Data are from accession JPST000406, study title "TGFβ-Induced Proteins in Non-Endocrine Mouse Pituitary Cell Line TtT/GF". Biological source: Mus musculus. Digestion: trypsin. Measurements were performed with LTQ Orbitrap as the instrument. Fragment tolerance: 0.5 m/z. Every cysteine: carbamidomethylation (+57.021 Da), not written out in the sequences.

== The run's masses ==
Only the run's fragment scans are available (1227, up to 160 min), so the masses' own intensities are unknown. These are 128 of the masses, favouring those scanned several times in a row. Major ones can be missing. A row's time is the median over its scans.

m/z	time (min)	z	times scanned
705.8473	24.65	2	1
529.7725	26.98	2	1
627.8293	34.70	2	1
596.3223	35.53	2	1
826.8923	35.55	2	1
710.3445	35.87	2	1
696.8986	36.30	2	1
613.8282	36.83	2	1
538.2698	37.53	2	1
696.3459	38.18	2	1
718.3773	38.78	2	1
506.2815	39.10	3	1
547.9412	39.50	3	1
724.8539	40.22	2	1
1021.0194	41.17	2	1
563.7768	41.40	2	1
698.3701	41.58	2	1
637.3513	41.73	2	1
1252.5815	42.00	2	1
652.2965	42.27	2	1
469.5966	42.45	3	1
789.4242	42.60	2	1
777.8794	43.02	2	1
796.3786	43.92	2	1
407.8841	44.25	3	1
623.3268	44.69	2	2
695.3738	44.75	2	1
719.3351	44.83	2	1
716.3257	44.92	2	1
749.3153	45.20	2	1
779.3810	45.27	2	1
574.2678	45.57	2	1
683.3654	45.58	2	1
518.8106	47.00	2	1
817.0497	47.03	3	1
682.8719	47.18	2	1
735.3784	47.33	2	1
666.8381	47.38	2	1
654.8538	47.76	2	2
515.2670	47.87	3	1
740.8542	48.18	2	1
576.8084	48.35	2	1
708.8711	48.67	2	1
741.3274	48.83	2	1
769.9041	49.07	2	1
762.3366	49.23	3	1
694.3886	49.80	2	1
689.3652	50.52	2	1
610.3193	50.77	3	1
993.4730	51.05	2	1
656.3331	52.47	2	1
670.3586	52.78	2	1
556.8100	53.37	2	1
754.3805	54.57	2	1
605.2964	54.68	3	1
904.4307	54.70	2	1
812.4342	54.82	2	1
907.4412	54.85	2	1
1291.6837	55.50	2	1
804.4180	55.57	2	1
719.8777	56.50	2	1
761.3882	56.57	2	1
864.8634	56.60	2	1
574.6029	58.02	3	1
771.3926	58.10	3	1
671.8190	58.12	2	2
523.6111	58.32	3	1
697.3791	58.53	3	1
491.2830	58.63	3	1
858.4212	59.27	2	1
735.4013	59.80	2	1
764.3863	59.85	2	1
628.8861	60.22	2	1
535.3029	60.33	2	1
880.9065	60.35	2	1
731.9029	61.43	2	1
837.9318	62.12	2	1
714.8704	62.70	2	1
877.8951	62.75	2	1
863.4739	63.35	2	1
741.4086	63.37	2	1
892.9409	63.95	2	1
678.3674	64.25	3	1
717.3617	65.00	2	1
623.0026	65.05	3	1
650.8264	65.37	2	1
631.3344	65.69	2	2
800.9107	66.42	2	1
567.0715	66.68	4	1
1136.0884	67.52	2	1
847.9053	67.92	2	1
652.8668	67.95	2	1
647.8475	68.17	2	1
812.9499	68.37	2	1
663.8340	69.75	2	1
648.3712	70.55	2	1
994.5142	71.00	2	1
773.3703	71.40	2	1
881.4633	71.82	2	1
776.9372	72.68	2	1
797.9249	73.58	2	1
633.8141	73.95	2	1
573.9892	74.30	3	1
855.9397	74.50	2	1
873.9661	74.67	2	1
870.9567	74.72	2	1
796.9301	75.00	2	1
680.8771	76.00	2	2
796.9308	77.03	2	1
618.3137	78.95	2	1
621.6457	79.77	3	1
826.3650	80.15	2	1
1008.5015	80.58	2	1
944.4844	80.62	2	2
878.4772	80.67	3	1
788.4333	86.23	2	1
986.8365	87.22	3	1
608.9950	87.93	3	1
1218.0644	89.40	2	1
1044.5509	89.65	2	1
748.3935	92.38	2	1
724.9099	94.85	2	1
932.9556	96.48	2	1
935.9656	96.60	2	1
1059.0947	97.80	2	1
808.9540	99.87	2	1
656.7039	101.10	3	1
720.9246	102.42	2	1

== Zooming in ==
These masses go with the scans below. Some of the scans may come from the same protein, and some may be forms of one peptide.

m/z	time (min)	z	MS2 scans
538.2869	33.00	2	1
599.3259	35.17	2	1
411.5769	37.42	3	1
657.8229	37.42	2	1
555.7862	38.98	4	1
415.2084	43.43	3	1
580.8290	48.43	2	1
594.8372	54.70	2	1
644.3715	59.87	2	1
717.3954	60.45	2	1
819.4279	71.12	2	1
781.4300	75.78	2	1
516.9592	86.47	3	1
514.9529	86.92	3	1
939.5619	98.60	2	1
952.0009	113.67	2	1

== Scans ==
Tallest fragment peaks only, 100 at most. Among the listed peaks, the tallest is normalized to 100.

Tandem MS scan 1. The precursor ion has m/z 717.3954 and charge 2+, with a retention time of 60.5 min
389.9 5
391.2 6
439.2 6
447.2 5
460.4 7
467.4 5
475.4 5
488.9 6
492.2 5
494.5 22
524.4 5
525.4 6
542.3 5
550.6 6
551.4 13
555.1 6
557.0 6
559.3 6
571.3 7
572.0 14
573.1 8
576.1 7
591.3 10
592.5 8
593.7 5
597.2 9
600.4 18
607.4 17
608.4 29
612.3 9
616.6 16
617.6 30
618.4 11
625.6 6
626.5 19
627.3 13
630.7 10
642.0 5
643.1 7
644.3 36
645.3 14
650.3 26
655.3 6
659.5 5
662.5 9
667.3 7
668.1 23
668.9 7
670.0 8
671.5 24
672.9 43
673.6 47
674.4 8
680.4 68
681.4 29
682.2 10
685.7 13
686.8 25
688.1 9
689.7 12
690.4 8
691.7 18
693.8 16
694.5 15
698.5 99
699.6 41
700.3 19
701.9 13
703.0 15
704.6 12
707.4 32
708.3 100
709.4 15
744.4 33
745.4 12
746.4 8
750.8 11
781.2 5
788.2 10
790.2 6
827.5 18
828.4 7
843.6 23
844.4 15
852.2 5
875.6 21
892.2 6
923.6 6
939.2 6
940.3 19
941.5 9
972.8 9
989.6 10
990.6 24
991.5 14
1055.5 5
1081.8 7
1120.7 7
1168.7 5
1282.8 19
What it could be:
  VTNEFVHINNLK[Label:13C(6)]: firm, 99%
From: Serine/threonine-protein phosphatase 6 catalytic subunit (Ppp6c, Q9CQR6)
Assigned peaks:
* 591.3 = b5
* 607.4 = y5
* 617.6 = y10 2+
* 668.1 = y11 2+
* 690.4 = b6
* 708.3 = precursor-H2O 2+
* 744.4 = y6
* 745.4 = y6 M+1
* 827.5 = b7
* 828.4 = b7 M+1
* 843.6 = y7
* 844.4 = y7 M+1
* 990.6 = y8
* 991.5 = y8 M+1
* 1168.7 = b10

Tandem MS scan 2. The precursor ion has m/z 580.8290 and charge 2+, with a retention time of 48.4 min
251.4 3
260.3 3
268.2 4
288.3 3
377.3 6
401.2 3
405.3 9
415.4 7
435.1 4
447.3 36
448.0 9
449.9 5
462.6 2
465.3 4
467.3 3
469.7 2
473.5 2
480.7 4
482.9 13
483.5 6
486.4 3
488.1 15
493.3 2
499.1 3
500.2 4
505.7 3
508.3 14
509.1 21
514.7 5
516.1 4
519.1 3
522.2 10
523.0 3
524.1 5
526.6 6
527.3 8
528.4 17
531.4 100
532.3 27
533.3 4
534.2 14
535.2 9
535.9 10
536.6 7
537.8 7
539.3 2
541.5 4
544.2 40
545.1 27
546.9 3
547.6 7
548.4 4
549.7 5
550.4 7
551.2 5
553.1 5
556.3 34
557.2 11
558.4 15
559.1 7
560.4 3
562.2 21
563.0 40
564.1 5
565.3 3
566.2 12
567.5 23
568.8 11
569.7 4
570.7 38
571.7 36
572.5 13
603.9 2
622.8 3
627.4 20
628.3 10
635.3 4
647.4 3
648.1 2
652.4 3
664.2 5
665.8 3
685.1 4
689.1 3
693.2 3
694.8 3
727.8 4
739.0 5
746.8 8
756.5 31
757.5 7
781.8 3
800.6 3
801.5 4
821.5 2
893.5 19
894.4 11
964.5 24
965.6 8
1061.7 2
What it could be:
  VPAHEVLFSR[Label:13C(6)]: firm, 99%
From: Dysferlin (Dysf, Q9ESD7)
Assigned peaks:
* 377.3 = a4
* 405.3 = b4
* 415.4 = y3
* 447.3 = y7 2+ or b8 2+
* 482.9 = y8 2+
* 528.4 = y4
* 531.4 = y9 2+
* 534.2 = b5
* 627.4 = y5
* 628.3 = y5 M+1
* 756.5 = y6
* 757.5 = y6 M+1
* 893.5 = y7 or b8
* 964.5 = y8
* 965.6 = y8 M+1
* 1061.7 = y9

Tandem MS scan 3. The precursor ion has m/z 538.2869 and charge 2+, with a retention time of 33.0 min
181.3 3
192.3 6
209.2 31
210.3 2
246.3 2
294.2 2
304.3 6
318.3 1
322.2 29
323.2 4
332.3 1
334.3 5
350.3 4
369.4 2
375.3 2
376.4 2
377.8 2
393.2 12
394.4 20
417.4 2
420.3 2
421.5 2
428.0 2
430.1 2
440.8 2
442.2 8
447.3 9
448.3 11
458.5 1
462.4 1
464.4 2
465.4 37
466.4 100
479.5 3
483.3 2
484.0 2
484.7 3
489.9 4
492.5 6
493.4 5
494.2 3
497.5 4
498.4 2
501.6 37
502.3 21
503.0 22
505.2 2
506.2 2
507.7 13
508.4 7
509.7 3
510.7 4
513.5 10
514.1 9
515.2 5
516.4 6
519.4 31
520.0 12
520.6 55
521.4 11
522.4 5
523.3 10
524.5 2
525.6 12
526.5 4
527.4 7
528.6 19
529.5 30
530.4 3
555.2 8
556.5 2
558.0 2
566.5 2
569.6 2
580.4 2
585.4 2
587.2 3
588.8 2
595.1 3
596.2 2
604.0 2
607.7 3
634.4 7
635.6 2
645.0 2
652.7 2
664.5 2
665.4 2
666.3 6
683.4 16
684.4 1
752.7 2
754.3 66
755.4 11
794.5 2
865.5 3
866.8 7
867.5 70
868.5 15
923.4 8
What it could be:
  AHIAQLCEK[Label:13C(6)]: firm, 99%
From: Clathrin heavy chain 1 (Cltc, Q68FD5)
Assigned peaks:
* 209.2 = b2
* 304.3 = b3-H2O
* 322.2 = b3
* 375.3 = b4-H2O
* 377.8 = y6 2+
* 393.2 = b4
* 442.2 = y3
* 503.0 = y8 2+
* 529.5 = precursor-H2O 2+
* 555.2 = y4
* 634.4 = b6
* 683.4 = y5
* 684.4 = y5 M+1
* 754.3 = y6
* 755.4 = y6 M+1
* 794.5 = b7
* 867.5 = y7
* 868.5 = y7 M+1
* 923.4 = b8

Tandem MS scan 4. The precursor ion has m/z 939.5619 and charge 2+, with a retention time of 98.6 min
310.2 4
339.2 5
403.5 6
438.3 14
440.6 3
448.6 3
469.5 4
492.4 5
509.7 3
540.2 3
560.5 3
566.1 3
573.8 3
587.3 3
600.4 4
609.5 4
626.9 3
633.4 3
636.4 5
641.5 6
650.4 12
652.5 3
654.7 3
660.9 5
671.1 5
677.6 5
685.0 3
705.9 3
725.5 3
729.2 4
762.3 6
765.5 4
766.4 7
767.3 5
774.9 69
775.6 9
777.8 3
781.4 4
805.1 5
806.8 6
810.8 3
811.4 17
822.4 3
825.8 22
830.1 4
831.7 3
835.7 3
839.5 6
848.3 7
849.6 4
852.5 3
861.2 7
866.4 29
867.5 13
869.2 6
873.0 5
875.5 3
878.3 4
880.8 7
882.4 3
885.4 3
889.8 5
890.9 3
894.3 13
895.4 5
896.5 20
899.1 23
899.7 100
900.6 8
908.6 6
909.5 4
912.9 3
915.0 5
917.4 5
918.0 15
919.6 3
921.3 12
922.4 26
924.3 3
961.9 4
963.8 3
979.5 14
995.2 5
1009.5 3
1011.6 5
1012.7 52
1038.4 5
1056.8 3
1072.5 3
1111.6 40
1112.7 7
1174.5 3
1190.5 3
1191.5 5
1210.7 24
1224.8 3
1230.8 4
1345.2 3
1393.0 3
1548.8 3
What it could be:
  DITPLQVVLPNTALHLK[Label:13C(6)]: firm, 99%
From: Major vault protein (Mvp, Q9EQK5)
Assigned peaks:
* 540.2 = b5
* 587.3 = y5
* 650.4 = b6-H2O
* 774.9 = y14 2+
* 825.8 = y15 2+
* 866.4 = b8
* 867.5 = b8 M+1
* 899.7 = y8
* 900.6 = y8 M+1
* 979.5 = b9
* 1012.7 = y9
* 1111.6 = y10
* 1112.7 = y10 M+1
* 1190.5 = b11
* 1210.7 = y11
* 1548.8 = y14

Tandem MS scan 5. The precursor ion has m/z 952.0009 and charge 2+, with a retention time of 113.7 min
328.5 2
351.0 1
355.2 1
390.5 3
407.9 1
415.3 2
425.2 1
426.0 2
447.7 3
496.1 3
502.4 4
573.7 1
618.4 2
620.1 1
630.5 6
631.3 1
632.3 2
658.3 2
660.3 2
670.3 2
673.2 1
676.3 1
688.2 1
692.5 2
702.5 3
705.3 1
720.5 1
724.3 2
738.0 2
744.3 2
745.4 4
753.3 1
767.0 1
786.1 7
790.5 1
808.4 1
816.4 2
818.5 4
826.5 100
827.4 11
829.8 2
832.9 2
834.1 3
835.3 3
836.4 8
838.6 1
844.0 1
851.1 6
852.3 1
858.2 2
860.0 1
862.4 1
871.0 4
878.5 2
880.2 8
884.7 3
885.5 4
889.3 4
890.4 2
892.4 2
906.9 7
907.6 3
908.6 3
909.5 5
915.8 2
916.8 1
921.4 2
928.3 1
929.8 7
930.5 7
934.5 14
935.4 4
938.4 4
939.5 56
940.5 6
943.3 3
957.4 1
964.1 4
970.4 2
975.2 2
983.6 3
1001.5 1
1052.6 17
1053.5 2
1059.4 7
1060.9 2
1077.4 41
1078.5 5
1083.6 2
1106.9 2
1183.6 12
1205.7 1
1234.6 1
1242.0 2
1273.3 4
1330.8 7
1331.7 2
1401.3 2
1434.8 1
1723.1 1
What it could be:
  LAMQEFMILPVGASSFR[Label:13C(6)]: firm, 99%
From: Alpha-enolase (Eno1, P17182)
Assigned peaks:
* 415.3 = y3
* 502.4 = y4
* 630.5 = y6
* 692.5 = a6
* 826.5 = y8
* 827.4 = y8 M+1
* 921.4 = y9-H2O
* 939.5 = y9
* 940.5 = y9 M+1
* 1052.6 = y10
* 1053.5 = y10 M+1
* 1059.4 = b9-H2O
* 1077.4 = b9
* 1078.5 = b9 M+1
* 1183.6 = y11

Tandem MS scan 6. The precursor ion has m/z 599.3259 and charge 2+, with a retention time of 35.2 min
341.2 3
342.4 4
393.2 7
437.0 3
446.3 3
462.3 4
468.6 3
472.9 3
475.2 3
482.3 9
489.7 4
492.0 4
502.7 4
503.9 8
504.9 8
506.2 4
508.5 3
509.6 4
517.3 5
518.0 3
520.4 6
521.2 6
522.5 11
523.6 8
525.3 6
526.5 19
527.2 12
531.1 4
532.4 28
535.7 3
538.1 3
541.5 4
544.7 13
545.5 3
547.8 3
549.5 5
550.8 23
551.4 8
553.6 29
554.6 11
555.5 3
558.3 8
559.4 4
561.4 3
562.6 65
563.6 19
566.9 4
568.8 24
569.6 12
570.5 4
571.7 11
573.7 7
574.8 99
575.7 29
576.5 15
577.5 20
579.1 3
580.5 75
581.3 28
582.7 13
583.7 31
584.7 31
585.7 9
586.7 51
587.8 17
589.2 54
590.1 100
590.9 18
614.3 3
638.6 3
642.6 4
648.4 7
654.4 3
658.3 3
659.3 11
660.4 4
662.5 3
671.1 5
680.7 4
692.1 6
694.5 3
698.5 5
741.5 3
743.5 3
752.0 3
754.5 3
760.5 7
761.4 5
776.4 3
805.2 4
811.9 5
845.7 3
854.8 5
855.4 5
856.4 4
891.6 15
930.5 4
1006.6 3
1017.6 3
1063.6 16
What it could be:
  K[Label:13C(6)]GDMTHELVR[Label:13C(6)]: firm, 99%
From: Tensin-1 (Tns1, E9Q0S6)
Assigned peaks:
* 393.2 = y3
* 503.9 = y8 2+
* 521.2 = b5-H2O
* 522.5 = y4
* 532.4 = y9 2+
* 590.1 = precursor-H2O 2+
* 658.3 = b6-H2O
* 659.3 = y5
* 660.4 = y5 M+1
* 760.5 = y6
* 805.2 = b7
* 891.6 = y7
* 1017.6 = b9
* 1063.6 = y9

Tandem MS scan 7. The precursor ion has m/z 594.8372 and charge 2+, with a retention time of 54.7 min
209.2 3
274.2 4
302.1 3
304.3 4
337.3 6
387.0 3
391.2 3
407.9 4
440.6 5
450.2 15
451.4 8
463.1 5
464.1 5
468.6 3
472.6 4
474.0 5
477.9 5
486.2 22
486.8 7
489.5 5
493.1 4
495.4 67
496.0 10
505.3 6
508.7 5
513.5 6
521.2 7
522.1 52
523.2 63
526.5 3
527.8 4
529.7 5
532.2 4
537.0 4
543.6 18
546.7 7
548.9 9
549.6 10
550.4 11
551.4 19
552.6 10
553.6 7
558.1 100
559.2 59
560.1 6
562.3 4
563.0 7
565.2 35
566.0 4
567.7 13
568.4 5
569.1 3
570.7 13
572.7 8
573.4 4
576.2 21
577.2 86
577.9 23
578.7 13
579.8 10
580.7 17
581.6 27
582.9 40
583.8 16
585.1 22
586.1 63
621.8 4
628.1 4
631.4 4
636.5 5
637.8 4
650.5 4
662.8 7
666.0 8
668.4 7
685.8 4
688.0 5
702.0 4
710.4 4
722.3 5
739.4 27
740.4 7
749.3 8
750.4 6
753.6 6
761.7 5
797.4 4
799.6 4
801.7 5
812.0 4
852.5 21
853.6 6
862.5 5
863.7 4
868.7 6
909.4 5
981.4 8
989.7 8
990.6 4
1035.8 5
What it could be:
  AQHLADILSSK[Label:13C(6)]: firm, 99%
From: Probable ATP-dependent RNA helicase DDX20 (Ddx20, Q9JJY4)
Assigned peaks:
* 337.3 = b3
* 450.2 = b4
* 495.4 = y9 2+
* 521.2 = b5
* 586.1 = precursor-H2O 2+
* 668.4 = y6
* 739.4 = y7
* 740.4 = y7 M+1
* 749.3 = b7
* 852.5 = y8
* 853.6 = y8 M+1
* 862.5 = b8
* 989.7 = y9
* 990.6 = y9 M+1

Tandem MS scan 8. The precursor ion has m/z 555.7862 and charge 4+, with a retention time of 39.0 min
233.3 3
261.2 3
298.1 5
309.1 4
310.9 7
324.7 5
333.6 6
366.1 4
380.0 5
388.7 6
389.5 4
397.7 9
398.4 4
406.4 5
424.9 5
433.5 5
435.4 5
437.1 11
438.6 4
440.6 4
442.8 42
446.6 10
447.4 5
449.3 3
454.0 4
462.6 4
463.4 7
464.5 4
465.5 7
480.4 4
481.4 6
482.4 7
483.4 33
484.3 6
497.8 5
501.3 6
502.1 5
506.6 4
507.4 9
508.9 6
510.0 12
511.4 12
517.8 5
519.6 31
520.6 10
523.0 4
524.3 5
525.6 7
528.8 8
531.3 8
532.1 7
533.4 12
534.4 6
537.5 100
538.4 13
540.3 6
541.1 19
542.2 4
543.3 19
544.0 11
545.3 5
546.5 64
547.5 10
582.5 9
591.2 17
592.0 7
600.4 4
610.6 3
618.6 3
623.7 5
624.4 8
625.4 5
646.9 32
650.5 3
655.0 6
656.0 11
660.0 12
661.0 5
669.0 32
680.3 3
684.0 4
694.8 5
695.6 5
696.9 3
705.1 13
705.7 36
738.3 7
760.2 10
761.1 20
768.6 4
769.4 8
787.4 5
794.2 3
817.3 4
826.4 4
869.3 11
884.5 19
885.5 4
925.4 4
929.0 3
What it could be:
  HK[Label:13C(6)]PVTNQVECHPYLTQEK[Label:13C(6)]: firm, 99%
From: Aldose reductase-related protein 2 (Akr1b8, P45377)
Assigned peaks:
* 442.8 = y7 2+
* 591.2 = y9 2+ or b10-H2O 2+
* 624.4 = y5
* 646.9 = y10-H2O 2+ or b16 3+
* 656.0 = y10 2+
* 660.0 = b11-H2O 2+
* 669.0 = b11 2+
* 705.7 = y11 2+
* 787.4 = y6
* 884.5 = y7
* 885.5 = y7 M+1

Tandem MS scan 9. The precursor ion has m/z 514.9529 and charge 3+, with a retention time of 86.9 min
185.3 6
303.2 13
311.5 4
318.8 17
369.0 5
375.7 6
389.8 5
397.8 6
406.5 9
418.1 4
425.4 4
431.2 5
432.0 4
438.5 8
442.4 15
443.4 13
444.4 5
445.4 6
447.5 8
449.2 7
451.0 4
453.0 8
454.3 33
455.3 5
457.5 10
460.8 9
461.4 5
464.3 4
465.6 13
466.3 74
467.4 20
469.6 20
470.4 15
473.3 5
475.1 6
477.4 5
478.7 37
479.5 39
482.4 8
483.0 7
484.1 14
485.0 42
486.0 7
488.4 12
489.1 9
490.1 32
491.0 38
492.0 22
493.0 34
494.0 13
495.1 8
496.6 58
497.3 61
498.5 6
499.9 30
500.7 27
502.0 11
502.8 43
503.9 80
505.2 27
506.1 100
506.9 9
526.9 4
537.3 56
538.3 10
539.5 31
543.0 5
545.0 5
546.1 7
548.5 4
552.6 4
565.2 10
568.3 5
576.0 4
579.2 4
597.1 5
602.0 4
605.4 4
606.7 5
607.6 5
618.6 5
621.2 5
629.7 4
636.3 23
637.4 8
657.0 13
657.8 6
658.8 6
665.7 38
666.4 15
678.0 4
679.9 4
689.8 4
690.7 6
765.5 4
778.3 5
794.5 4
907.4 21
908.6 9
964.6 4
What it could be:
  LGFHLPLEVAYQR: firm, 99%
From: Plectin (Plec, Q9QXS1)
Assigned peaks:
* 303.2 = y2
* 318.8 = y5 2+
* 454.3 = b8 2+
* 466.3 = y3
* 467.4 = y3 M+1
* 488.4 = y8 2+
* 503.9 = b9 2+
* 537.3 = y4
* 538.3 = y4 M+1
* 539.5 = b10 2+
* 545.0 = y9 2+
* 568.3 = b5
* 636.3 = y5
* 637.4 = y5 M+1
* 907.4 = b8
* 908.6 = b8 M+1

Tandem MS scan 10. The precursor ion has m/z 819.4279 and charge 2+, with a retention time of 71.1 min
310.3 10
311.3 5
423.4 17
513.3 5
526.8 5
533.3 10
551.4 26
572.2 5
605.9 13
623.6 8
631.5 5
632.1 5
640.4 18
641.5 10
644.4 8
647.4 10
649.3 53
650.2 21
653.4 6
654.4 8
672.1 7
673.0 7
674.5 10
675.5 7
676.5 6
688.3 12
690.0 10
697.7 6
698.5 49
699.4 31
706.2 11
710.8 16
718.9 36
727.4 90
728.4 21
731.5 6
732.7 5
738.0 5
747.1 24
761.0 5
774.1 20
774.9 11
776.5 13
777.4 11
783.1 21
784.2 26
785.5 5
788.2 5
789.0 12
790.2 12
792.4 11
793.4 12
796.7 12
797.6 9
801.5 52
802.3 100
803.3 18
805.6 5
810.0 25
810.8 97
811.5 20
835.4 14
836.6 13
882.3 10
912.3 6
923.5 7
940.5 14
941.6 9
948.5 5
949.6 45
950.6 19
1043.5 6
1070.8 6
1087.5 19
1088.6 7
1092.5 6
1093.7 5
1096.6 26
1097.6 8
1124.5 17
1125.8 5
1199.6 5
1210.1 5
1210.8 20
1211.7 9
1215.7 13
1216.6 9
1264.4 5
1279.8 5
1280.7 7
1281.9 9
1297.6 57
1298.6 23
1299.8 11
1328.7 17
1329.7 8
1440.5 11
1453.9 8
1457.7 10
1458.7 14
What it could be:
  ALGVSNFNHFQIER[Label:13C(6)]: firm, 99%
From: Aldose reductase-related protein 2 (Akr1b8, P45377)
Assigned peaks:
* 310.3 = y2
* 423.4 = y3
* 533.3 = y4-H2O
* 551.4 = y4
* 605.9 = y9 2+
* 649.3 = y10 2+
* 698.5 = y5
* 727.4 = y12 2+
* 784.2 = y13 2+
* 785.5 = b8-H2O
* 810.8 = precursor-H2O 2+
* 835.4 = y6
* 923.5 = b9-NH3
* 940.5 = b9
* 941.6 = b9 M+1
* 949.6 = y7
* 950.6 = y7 M+1
* 1087.5 = b10
* 1088.6 = b10 M+1
* 1096.6 = y8
* 1097.6 = y8 M+1
* 1210.8 = y9
* 1211.7 = y9 M+1
* 1215.7 = b11
* 1216.6 = b11 M+1
* 1279.8 = y10-H2O
* 1280.7 = y10-NH3
* 1297.6 = y10
* 1298.6 = y10 M+1
* 1328.7 = b12
* 1329.7 = b12 M+1
* 1453.9 = y12
* 1457.7 = b13

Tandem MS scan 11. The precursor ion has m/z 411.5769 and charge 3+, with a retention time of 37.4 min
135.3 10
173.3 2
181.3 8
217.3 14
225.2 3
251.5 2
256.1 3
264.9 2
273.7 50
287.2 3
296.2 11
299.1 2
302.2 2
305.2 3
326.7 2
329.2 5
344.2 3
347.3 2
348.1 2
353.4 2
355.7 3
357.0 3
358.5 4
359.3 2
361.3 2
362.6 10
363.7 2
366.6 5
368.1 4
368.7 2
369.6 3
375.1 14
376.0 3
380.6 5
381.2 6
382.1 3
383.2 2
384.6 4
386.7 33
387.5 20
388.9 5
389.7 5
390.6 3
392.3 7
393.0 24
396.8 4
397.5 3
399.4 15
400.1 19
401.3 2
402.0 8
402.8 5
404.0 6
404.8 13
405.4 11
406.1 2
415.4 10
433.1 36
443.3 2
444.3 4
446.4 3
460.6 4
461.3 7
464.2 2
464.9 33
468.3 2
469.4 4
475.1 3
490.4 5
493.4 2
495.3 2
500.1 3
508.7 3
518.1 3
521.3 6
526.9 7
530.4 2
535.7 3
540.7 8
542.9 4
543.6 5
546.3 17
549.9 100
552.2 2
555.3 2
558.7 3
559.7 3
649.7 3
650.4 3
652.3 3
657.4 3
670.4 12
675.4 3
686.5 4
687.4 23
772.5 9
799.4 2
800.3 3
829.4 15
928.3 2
What it could be:
  K[Label:13C(6)]GLVGPELHDR[Label:13C(6)]: firm, 99%
From: Plectin (Plec, Q9QXS1)
Assigned peaks:
* 181.3 = y1
* 217.3 = y3 2+
* 273.7 = y4 2+
* 296.2 = y2
* 305.2 = b3
* 386.7 = y6 2+
* 415.4 = y7 2+
* 433.1 = y3
* 461.3 = b5
* 464.9 = y8 2+
* 546.3 = y4
* 549.9 = y10 2+
* 670.4 = b7-NH3
* 675.4 = y5
* 687.4 = b7
* 772.5 = y6
* 829.4 = y7

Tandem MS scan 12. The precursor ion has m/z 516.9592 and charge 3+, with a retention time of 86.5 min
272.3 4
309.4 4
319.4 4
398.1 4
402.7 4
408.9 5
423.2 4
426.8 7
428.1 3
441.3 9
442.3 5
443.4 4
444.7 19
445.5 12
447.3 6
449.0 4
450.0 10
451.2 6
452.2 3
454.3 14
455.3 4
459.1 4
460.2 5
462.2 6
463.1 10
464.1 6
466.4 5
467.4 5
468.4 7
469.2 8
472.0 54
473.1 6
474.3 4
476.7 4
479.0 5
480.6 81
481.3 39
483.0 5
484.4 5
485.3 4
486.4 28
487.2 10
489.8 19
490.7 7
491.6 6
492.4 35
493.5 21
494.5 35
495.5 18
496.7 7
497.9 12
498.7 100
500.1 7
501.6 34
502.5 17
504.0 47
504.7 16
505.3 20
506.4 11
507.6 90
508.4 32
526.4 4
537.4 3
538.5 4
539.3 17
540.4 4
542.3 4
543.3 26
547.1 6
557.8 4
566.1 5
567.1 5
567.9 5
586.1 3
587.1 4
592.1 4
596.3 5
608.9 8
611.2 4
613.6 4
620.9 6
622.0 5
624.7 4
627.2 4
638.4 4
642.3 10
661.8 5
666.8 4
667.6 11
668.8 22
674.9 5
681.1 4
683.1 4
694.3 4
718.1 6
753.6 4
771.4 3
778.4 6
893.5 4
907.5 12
Compared with scan 9, this peptide measures about 6.02 Da heavier. Recurring here: that scan's b8 and b9 2+. Moved by the same mass: scan 9's y3 to 472.0, y4 to 543.3, y5 to 642.3.
What it could be:
  LGFHLPLEVAYQR[Label:13C(6)]: firm, 99%
From: Plectin (Plec, Q9QXS1)
Assigned peaks:
* 454.3 = b8 2+ or y3-H2O
* 472.0 = y3
* 473.1 = y3 M+1
* 504.0 = b9 2+
* 543.3 = y4
* 642.3 = y5
* 771.4 = y6
* 778.4 = b7
* 907.5 = b8

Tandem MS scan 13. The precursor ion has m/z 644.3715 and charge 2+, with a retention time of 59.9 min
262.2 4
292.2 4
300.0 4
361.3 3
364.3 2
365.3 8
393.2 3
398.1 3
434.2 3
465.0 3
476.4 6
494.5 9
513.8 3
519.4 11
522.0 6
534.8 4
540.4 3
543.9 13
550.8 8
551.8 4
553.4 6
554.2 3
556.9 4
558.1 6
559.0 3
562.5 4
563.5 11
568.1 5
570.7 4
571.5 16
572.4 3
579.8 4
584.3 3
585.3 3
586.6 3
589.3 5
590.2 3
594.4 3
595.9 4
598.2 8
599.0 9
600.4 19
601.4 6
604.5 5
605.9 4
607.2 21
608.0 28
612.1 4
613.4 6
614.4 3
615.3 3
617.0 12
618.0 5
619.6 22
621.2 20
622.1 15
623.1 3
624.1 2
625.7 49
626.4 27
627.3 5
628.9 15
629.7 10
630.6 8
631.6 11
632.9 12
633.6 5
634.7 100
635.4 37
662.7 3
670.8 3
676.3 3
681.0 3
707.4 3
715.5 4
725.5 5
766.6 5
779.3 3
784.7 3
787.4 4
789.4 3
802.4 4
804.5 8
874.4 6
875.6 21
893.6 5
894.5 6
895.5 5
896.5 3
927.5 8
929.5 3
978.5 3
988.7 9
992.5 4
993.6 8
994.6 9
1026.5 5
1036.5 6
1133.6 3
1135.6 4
What it could be:
  EAVIAQISSHVK[Label:13C(6)]: firm, 99%
From: Disintegrin and metalloproteinase domain-containing protein 10 (Adam10, O35598)
Assigned peaks:
* 476.4 = y4
* 563.5 = y5
* 594.4 = b6-H2O
* 707.4 = b7-H2O
* 725.5 = b7
* 804.5 = y7
* 875.6 = y8
* 988.7 = y9
* 1036.5 = b10
* 1135.6 = b11

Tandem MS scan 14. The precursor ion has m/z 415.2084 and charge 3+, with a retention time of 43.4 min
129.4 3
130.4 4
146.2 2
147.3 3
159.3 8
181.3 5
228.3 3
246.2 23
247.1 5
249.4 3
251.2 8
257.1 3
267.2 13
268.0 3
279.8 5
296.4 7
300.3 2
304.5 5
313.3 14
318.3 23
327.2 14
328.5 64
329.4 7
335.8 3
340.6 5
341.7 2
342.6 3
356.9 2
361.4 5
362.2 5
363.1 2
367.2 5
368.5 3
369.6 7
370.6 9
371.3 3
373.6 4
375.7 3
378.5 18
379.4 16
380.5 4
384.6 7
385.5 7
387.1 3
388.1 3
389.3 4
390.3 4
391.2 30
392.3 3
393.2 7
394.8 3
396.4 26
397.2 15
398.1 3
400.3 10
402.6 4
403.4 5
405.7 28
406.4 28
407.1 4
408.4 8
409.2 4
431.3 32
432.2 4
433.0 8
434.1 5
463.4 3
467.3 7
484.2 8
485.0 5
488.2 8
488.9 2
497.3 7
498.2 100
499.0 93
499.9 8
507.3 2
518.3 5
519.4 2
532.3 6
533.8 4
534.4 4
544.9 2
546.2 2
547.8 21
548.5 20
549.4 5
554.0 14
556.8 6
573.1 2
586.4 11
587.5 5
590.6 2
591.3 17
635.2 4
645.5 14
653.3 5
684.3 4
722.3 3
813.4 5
What it could be:
  HLESWCIHR[Label:13C(6)]: firm, 99%
From: NADH dehydrogenase [ubiquinone] 1 beta subcomplex subunit 9 (Ndufb9, Q9CQJ8)
Assigned peaks:
* 251.2 = b2
* 318.3 = y2
* 327.2 = b5 2+
* 431.3 = y3
* 432.2 = y3 M+1
* 433.0 = y6 2+
* 467.3 = b4
* 488.2 = y7-H2O 2+
* 554.0 = y8 2+
* 591.3 = y4
* 653.3 = b5
* 813.4 = b6

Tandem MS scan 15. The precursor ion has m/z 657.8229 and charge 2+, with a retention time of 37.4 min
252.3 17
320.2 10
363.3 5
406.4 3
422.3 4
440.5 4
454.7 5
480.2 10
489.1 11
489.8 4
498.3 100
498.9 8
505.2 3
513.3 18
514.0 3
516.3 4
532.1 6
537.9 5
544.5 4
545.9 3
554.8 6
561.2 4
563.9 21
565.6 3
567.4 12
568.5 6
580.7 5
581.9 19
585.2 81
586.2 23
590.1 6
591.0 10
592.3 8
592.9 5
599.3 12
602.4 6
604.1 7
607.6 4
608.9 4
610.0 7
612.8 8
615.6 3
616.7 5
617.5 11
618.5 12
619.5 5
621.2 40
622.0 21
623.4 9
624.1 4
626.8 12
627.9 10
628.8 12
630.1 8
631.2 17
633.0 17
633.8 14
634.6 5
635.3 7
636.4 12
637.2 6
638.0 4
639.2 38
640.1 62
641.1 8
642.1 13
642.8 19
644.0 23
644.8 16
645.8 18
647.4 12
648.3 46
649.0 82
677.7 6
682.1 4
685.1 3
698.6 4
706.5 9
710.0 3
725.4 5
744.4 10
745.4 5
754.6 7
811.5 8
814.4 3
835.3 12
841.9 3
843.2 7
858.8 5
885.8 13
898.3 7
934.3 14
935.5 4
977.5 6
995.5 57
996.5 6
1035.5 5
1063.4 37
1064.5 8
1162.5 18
What it could be:
  MGMPSGHHVEVK[Label:13C(6)]: firm, 99%
From: Zinc finger CCCH-type antiviral protein 1 (Zc3hav1, Q3UPF5)
Assigned peaks:
* 252.3 = y2
* 320.2 = b3
* 363.3 = y3-H2O
* 480.2 = y4
* 498.3 = y9 2+
* 561.2 = b6
* 563.9 = y10 2+
* 581.9 = b11 2+
* 592.3 = y11 2+
* 599.3 = y5-H2O
* 617.5 = y5
* 649.0 = precursor-H2O 2+
* 811.5 = y7
* 835.3 = b8
* 934.3 = b9
* 935.5 = b9 M+1
* 977.5 = y9-H2O
* 995.5 = y9
* 996.5 = y9 M+1
* 1063.4 = b10
* 1064.5 = b10 M+1
* 1162.5 = b11

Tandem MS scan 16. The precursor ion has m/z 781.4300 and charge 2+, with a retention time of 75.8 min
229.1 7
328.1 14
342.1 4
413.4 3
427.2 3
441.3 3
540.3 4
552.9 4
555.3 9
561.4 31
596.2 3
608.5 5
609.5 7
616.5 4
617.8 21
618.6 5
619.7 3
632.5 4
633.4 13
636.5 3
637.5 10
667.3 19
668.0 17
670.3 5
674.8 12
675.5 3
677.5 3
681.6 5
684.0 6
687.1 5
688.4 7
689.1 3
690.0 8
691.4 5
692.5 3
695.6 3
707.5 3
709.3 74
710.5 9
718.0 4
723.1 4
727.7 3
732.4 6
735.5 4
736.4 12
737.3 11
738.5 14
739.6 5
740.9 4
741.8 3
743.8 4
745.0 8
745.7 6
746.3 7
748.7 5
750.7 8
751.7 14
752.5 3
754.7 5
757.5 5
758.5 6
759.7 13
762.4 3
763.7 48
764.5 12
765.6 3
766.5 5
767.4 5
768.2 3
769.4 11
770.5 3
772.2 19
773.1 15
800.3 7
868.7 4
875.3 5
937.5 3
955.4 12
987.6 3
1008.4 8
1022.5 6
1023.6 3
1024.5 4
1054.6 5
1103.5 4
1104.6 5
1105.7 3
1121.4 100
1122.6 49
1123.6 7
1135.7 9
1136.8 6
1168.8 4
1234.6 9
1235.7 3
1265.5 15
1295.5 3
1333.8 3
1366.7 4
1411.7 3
What it could be:
  VEVLPSHLFLCNK[Label:13C(6)]: firm, 99%
From: Volume-regulated anion channel subunit LRRC8C (Lrrc8c, Q8R502)
Assigned peaks:
* 229.1 = b2
* 328.1 = b3
* 427.2 = y3
* 441.3 = b4
* 540.3 = y4
* 561.4 = y9 2+
* 617.8 = y10 2+
* 667.3 = y11 2+
* 670.3 = y5-NH3
* 762.4 = b7
* 772.2 = precursor-H2O 2+
* 800.3 = y6
* 875.3 = b8
* 937.5 = y7
* 1022.5 = b9
* 1023.6 = b9 M+1
* 1024.5 = y8
* 1103.5 = y9-H2O
* 1121.4 = y9
* 1122.6 = y9 M+1
* 1135.7 = b10
* 1136.8 = b10 M+1
* 1234.6 = y10
* 1235.7 = y10 M+1
* 1295.5 = b11

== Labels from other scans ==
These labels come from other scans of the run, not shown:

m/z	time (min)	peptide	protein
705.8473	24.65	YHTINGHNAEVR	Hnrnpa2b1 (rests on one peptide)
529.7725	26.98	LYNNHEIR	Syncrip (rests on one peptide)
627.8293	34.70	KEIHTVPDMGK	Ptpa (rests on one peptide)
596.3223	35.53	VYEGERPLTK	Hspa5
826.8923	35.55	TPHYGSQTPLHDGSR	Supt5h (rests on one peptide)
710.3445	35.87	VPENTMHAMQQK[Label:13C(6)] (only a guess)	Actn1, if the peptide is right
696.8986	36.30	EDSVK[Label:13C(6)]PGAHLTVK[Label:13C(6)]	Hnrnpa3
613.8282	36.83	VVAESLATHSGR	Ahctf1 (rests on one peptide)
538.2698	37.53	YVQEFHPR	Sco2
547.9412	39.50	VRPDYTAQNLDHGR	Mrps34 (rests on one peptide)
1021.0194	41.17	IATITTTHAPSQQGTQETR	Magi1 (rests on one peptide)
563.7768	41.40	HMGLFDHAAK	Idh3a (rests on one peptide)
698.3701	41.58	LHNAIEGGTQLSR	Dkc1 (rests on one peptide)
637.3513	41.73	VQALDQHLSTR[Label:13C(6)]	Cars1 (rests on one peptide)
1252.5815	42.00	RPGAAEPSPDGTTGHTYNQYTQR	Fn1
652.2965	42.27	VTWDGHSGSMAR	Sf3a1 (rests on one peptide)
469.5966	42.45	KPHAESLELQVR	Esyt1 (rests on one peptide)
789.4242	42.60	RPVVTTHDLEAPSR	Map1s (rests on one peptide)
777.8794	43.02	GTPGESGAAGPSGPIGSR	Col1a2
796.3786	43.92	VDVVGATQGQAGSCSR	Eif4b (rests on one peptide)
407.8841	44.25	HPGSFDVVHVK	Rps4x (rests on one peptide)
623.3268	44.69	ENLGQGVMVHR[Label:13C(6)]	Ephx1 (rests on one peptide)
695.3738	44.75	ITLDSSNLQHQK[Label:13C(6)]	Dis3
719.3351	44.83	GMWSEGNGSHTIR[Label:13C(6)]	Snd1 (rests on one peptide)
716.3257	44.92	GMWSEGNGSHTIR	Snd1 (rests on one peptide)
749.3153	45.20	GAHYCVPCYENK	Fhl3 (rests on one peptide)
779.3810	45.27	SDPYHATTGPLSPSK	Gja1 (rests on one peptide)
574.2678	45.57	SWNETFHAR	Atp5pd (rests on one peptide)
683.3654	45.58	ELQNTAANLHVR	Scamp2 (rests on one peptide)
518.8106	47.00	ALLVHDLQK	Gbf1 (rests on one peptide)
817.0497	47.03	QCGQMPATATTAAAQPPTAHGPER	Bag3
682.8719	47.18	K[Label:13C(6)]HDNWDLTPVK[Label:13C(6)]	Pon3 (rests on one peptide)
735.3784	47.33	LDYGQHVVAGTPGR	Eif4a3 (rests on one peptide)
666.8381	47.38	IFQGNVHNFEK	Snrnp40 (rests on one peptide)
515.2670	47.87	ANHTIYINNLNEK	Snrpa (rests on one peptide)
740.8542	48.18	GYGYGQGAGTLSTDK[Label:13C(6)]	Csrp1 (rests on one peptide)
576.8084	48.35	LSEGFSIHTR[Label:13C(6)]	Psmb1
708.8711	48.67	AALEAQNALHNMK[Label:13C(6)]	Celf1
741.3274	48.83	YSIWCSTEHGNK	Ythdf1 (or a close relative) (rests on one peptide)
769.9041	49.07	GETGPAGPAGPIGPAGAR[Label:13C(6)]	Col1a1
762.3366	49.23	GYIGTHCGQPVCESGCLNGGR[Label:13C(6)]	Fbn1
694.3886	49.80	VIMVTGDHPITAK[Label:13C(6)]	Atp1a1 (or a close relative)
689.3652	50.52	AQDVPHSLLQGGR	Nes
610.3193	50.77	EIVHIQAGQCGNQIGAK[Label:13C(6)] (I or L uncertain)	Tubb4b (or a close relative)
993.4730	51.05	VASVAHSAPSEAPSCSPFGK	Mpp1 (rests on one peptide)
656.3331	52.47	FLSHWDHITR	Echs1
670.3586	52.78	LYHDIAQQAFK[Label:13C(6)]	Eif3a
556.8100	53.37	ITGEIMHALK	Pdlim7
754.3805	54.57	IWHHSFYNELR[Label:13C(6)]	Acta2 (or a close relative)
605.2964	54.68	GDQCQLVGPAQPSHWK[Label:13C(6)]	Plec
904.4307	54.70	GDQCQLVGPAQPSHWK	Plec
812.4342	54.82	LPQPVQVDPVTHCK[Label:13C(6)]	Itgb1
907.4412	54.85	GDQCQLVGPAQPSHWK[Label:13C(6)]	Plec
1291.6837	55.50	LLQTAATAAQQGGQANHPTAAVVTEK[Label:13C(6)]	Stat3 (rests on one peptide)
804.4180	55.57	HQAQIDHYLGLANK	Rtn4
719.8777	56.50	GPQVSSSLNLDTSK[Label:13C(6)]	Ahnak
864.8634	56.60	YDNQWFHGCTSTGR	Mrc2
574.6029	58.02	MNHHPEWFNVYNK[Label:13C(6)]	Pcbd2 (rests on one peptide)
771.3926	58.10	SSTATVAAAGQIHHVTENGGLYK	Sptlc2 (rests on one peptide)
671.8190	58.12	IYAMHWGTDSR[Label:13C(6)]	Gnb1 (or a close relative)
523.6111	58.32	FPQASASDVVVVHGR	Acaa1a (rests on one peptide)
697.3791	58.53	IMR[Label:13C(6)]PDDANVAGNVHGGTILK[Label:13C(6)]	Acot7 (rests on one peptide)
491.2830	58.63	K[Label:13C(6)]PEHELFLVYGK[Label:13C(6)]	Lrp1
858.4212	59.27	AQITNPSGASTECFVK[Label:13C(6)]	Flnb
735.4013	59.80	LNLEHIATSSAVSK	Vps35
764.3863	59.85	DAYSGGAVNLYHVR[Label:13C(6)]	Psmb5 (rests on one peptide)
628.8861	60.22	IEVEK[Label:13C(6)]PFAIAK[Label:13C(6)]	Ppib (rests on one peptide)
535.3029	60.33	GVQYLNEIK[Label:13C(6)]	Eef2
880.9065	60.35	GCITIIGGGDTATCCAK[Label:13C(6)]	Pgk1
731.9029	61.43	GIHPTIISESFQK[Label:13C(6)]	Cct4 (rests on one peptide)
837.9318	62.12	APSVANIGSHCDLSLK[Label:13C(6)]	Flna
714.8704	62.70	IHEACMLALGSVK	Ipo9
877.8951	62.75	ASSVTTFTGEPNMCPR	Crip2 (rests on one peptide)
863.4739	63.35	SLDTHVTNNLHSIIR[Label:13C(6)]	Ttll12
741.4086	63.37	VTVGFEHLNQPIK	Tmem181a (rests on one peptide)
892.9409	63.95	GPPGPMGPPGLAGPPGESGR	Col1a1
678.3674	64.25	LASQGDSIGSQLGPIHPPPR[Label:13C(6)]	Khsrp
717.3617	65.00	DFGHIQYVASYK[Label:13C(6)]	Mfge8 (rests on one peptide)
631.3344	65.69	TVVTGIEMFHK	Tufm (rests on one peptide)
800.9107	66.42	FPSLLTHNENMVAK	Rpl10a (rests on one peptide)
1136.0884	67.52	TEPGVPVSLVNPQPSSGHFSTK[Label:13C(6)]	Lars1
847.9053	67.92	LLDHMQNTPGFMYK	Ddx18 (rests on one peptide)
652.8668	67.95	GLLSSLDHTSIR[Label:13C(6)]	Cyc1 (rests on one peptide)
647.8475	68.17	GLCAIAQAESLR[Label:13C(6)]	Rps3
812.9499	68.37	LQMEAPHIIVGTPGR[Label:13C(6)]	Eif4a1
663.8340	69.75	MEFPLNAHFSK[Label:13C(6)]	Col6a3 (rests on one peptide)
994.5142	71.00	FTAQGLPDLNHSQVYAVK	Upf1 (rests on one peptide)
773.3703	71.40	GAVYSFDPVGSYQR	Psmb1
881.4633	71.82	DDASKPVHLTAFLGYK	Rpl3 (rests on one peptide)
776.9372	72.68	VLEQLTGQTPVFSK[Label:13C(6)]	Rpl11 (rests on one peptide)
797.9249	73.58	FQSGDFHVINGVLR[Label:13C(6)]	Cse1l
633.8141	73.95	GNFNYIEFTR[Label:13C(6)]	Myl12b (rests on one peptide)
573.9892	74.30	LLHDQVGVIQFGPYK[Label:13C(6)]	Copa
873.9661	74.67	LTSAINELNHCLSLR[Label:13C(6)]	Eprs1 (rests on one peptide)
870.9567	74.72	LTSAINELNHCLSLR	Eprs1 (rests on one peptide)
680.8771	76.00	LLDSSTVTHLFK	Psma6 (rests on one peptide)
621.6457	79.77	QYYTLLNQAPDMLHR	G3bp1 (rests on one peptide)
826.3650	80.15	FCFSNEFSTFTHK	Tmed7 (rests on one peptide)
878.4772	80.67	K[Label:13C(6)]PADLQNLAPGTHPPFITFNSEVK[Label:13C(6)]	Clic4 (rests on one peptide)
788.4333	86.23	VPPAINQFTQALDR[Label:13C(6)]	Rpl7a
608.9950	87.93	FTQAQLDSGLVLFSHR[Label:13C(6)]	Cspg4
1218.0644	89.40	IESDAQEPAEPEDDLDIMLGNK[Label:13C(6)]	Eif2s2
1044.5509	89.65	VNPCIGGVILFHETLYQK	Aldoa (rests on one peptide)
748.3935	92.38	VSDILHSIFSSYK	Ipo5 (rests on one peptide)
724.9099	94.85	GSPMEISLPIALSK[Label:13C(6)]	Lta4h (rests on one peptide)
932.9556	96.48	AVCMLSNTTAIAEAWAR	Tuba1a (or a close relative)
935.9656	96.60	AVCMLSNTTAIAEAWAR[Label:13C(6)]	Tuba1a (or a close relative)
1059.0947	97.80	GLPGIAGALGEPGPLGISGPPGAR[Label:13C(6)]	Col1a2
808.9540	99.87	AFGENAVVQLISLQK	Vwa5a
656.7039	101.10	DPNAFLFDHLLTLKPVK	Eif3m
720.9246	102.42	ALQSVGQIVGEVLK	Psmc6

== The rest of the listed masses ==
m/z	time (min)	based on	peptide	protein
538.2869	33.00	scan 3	AHIAQLCEK[Label:13C(6)]	Cltc
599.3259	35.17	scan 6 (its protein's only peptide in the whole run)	K[Label:13C(6)]GDMTHELVR[Label:13C(6)]	Tns1 (rests on one peptide)
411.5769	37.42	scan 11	K[Label:13C(6)]GLVGPELHDR[Label:13C(6)]	Plec
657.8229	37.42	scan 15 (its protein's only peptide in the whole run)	MGMPSGHHVEVK[Label:13C(6)]	Zc3hav1 (rests on one peptide)
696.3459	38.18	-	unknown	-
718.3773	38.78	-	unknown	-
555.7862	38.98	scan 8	HK[Label:13C(6)]PVTNQVECHPYLTQEK[Label:13C(6)]	Akr1b8
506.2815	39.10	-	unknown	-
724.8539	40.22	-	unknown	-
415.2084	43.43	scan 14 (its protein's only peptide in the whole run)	HLESWCIHR[Label:13C(6)]	Ndufb9 (rests on one peptide)
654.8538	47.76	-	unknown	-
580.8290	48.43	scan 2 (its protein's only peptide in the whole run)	VPAHEVLFSR[Label:13C(6)]	Dysf (rests on one peptide)
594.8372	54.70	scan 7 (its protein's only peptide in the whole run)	AQHLADILSSK[Label:13C(6)]	Ddx20 (rests on one peptide)
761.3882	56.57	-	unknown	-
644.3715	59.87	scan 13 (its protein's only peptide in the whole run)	EAVIAQISSHVK[Label:13C(6)]	Adam10 (rests on one peptide)
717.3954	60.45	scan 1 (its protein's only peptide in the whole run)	VTNEFVHINNLK[Label:13C(6)]	Ppp6c (rests on one peptide)
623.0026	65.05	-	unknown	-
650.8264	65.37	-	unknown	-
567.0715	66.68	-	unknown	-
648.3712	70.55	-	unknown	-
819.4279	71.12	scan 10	ALGVSNFNHFQIER[Label:13C(6)]	Akr1b8
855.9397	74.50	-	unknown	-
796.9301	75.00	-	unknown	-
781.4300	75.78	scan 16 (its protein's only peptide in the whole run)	VEVLPSHLFLCNK[Label:13C(6)]	Lrrc8c (rests on one peptide)
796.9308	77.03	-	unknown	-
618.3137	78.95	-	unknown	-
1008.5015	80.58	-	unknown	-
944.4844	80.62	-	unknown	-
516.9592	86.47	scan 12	LGFHLPLEVAYQR[Label:13C(6)]	Plec
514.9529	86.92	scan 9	LGFHLPLEVAYQR	Plec
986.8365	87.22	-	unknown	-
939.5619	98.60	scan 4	DITPLQVVLPNTALHLK[Label:13C(6)]	Mvp
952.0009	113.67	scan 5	LAMQEFMILPVGASSFR[Label:13C(6)]	Eno1

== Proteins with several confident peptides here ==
- Scans 8 and 10: 2 peptides of Aldose reductase-related protein 2 (Akr1b8, P45377). These scans cover residues 156-169 and 178-195 of its 316 residues.
- Scans 9, 11 and 12: 2 peptides of Plectin (Plec, Q9QXS1). These scans cover residues 3894-3904 and 3958-3970 of its 4691 residues.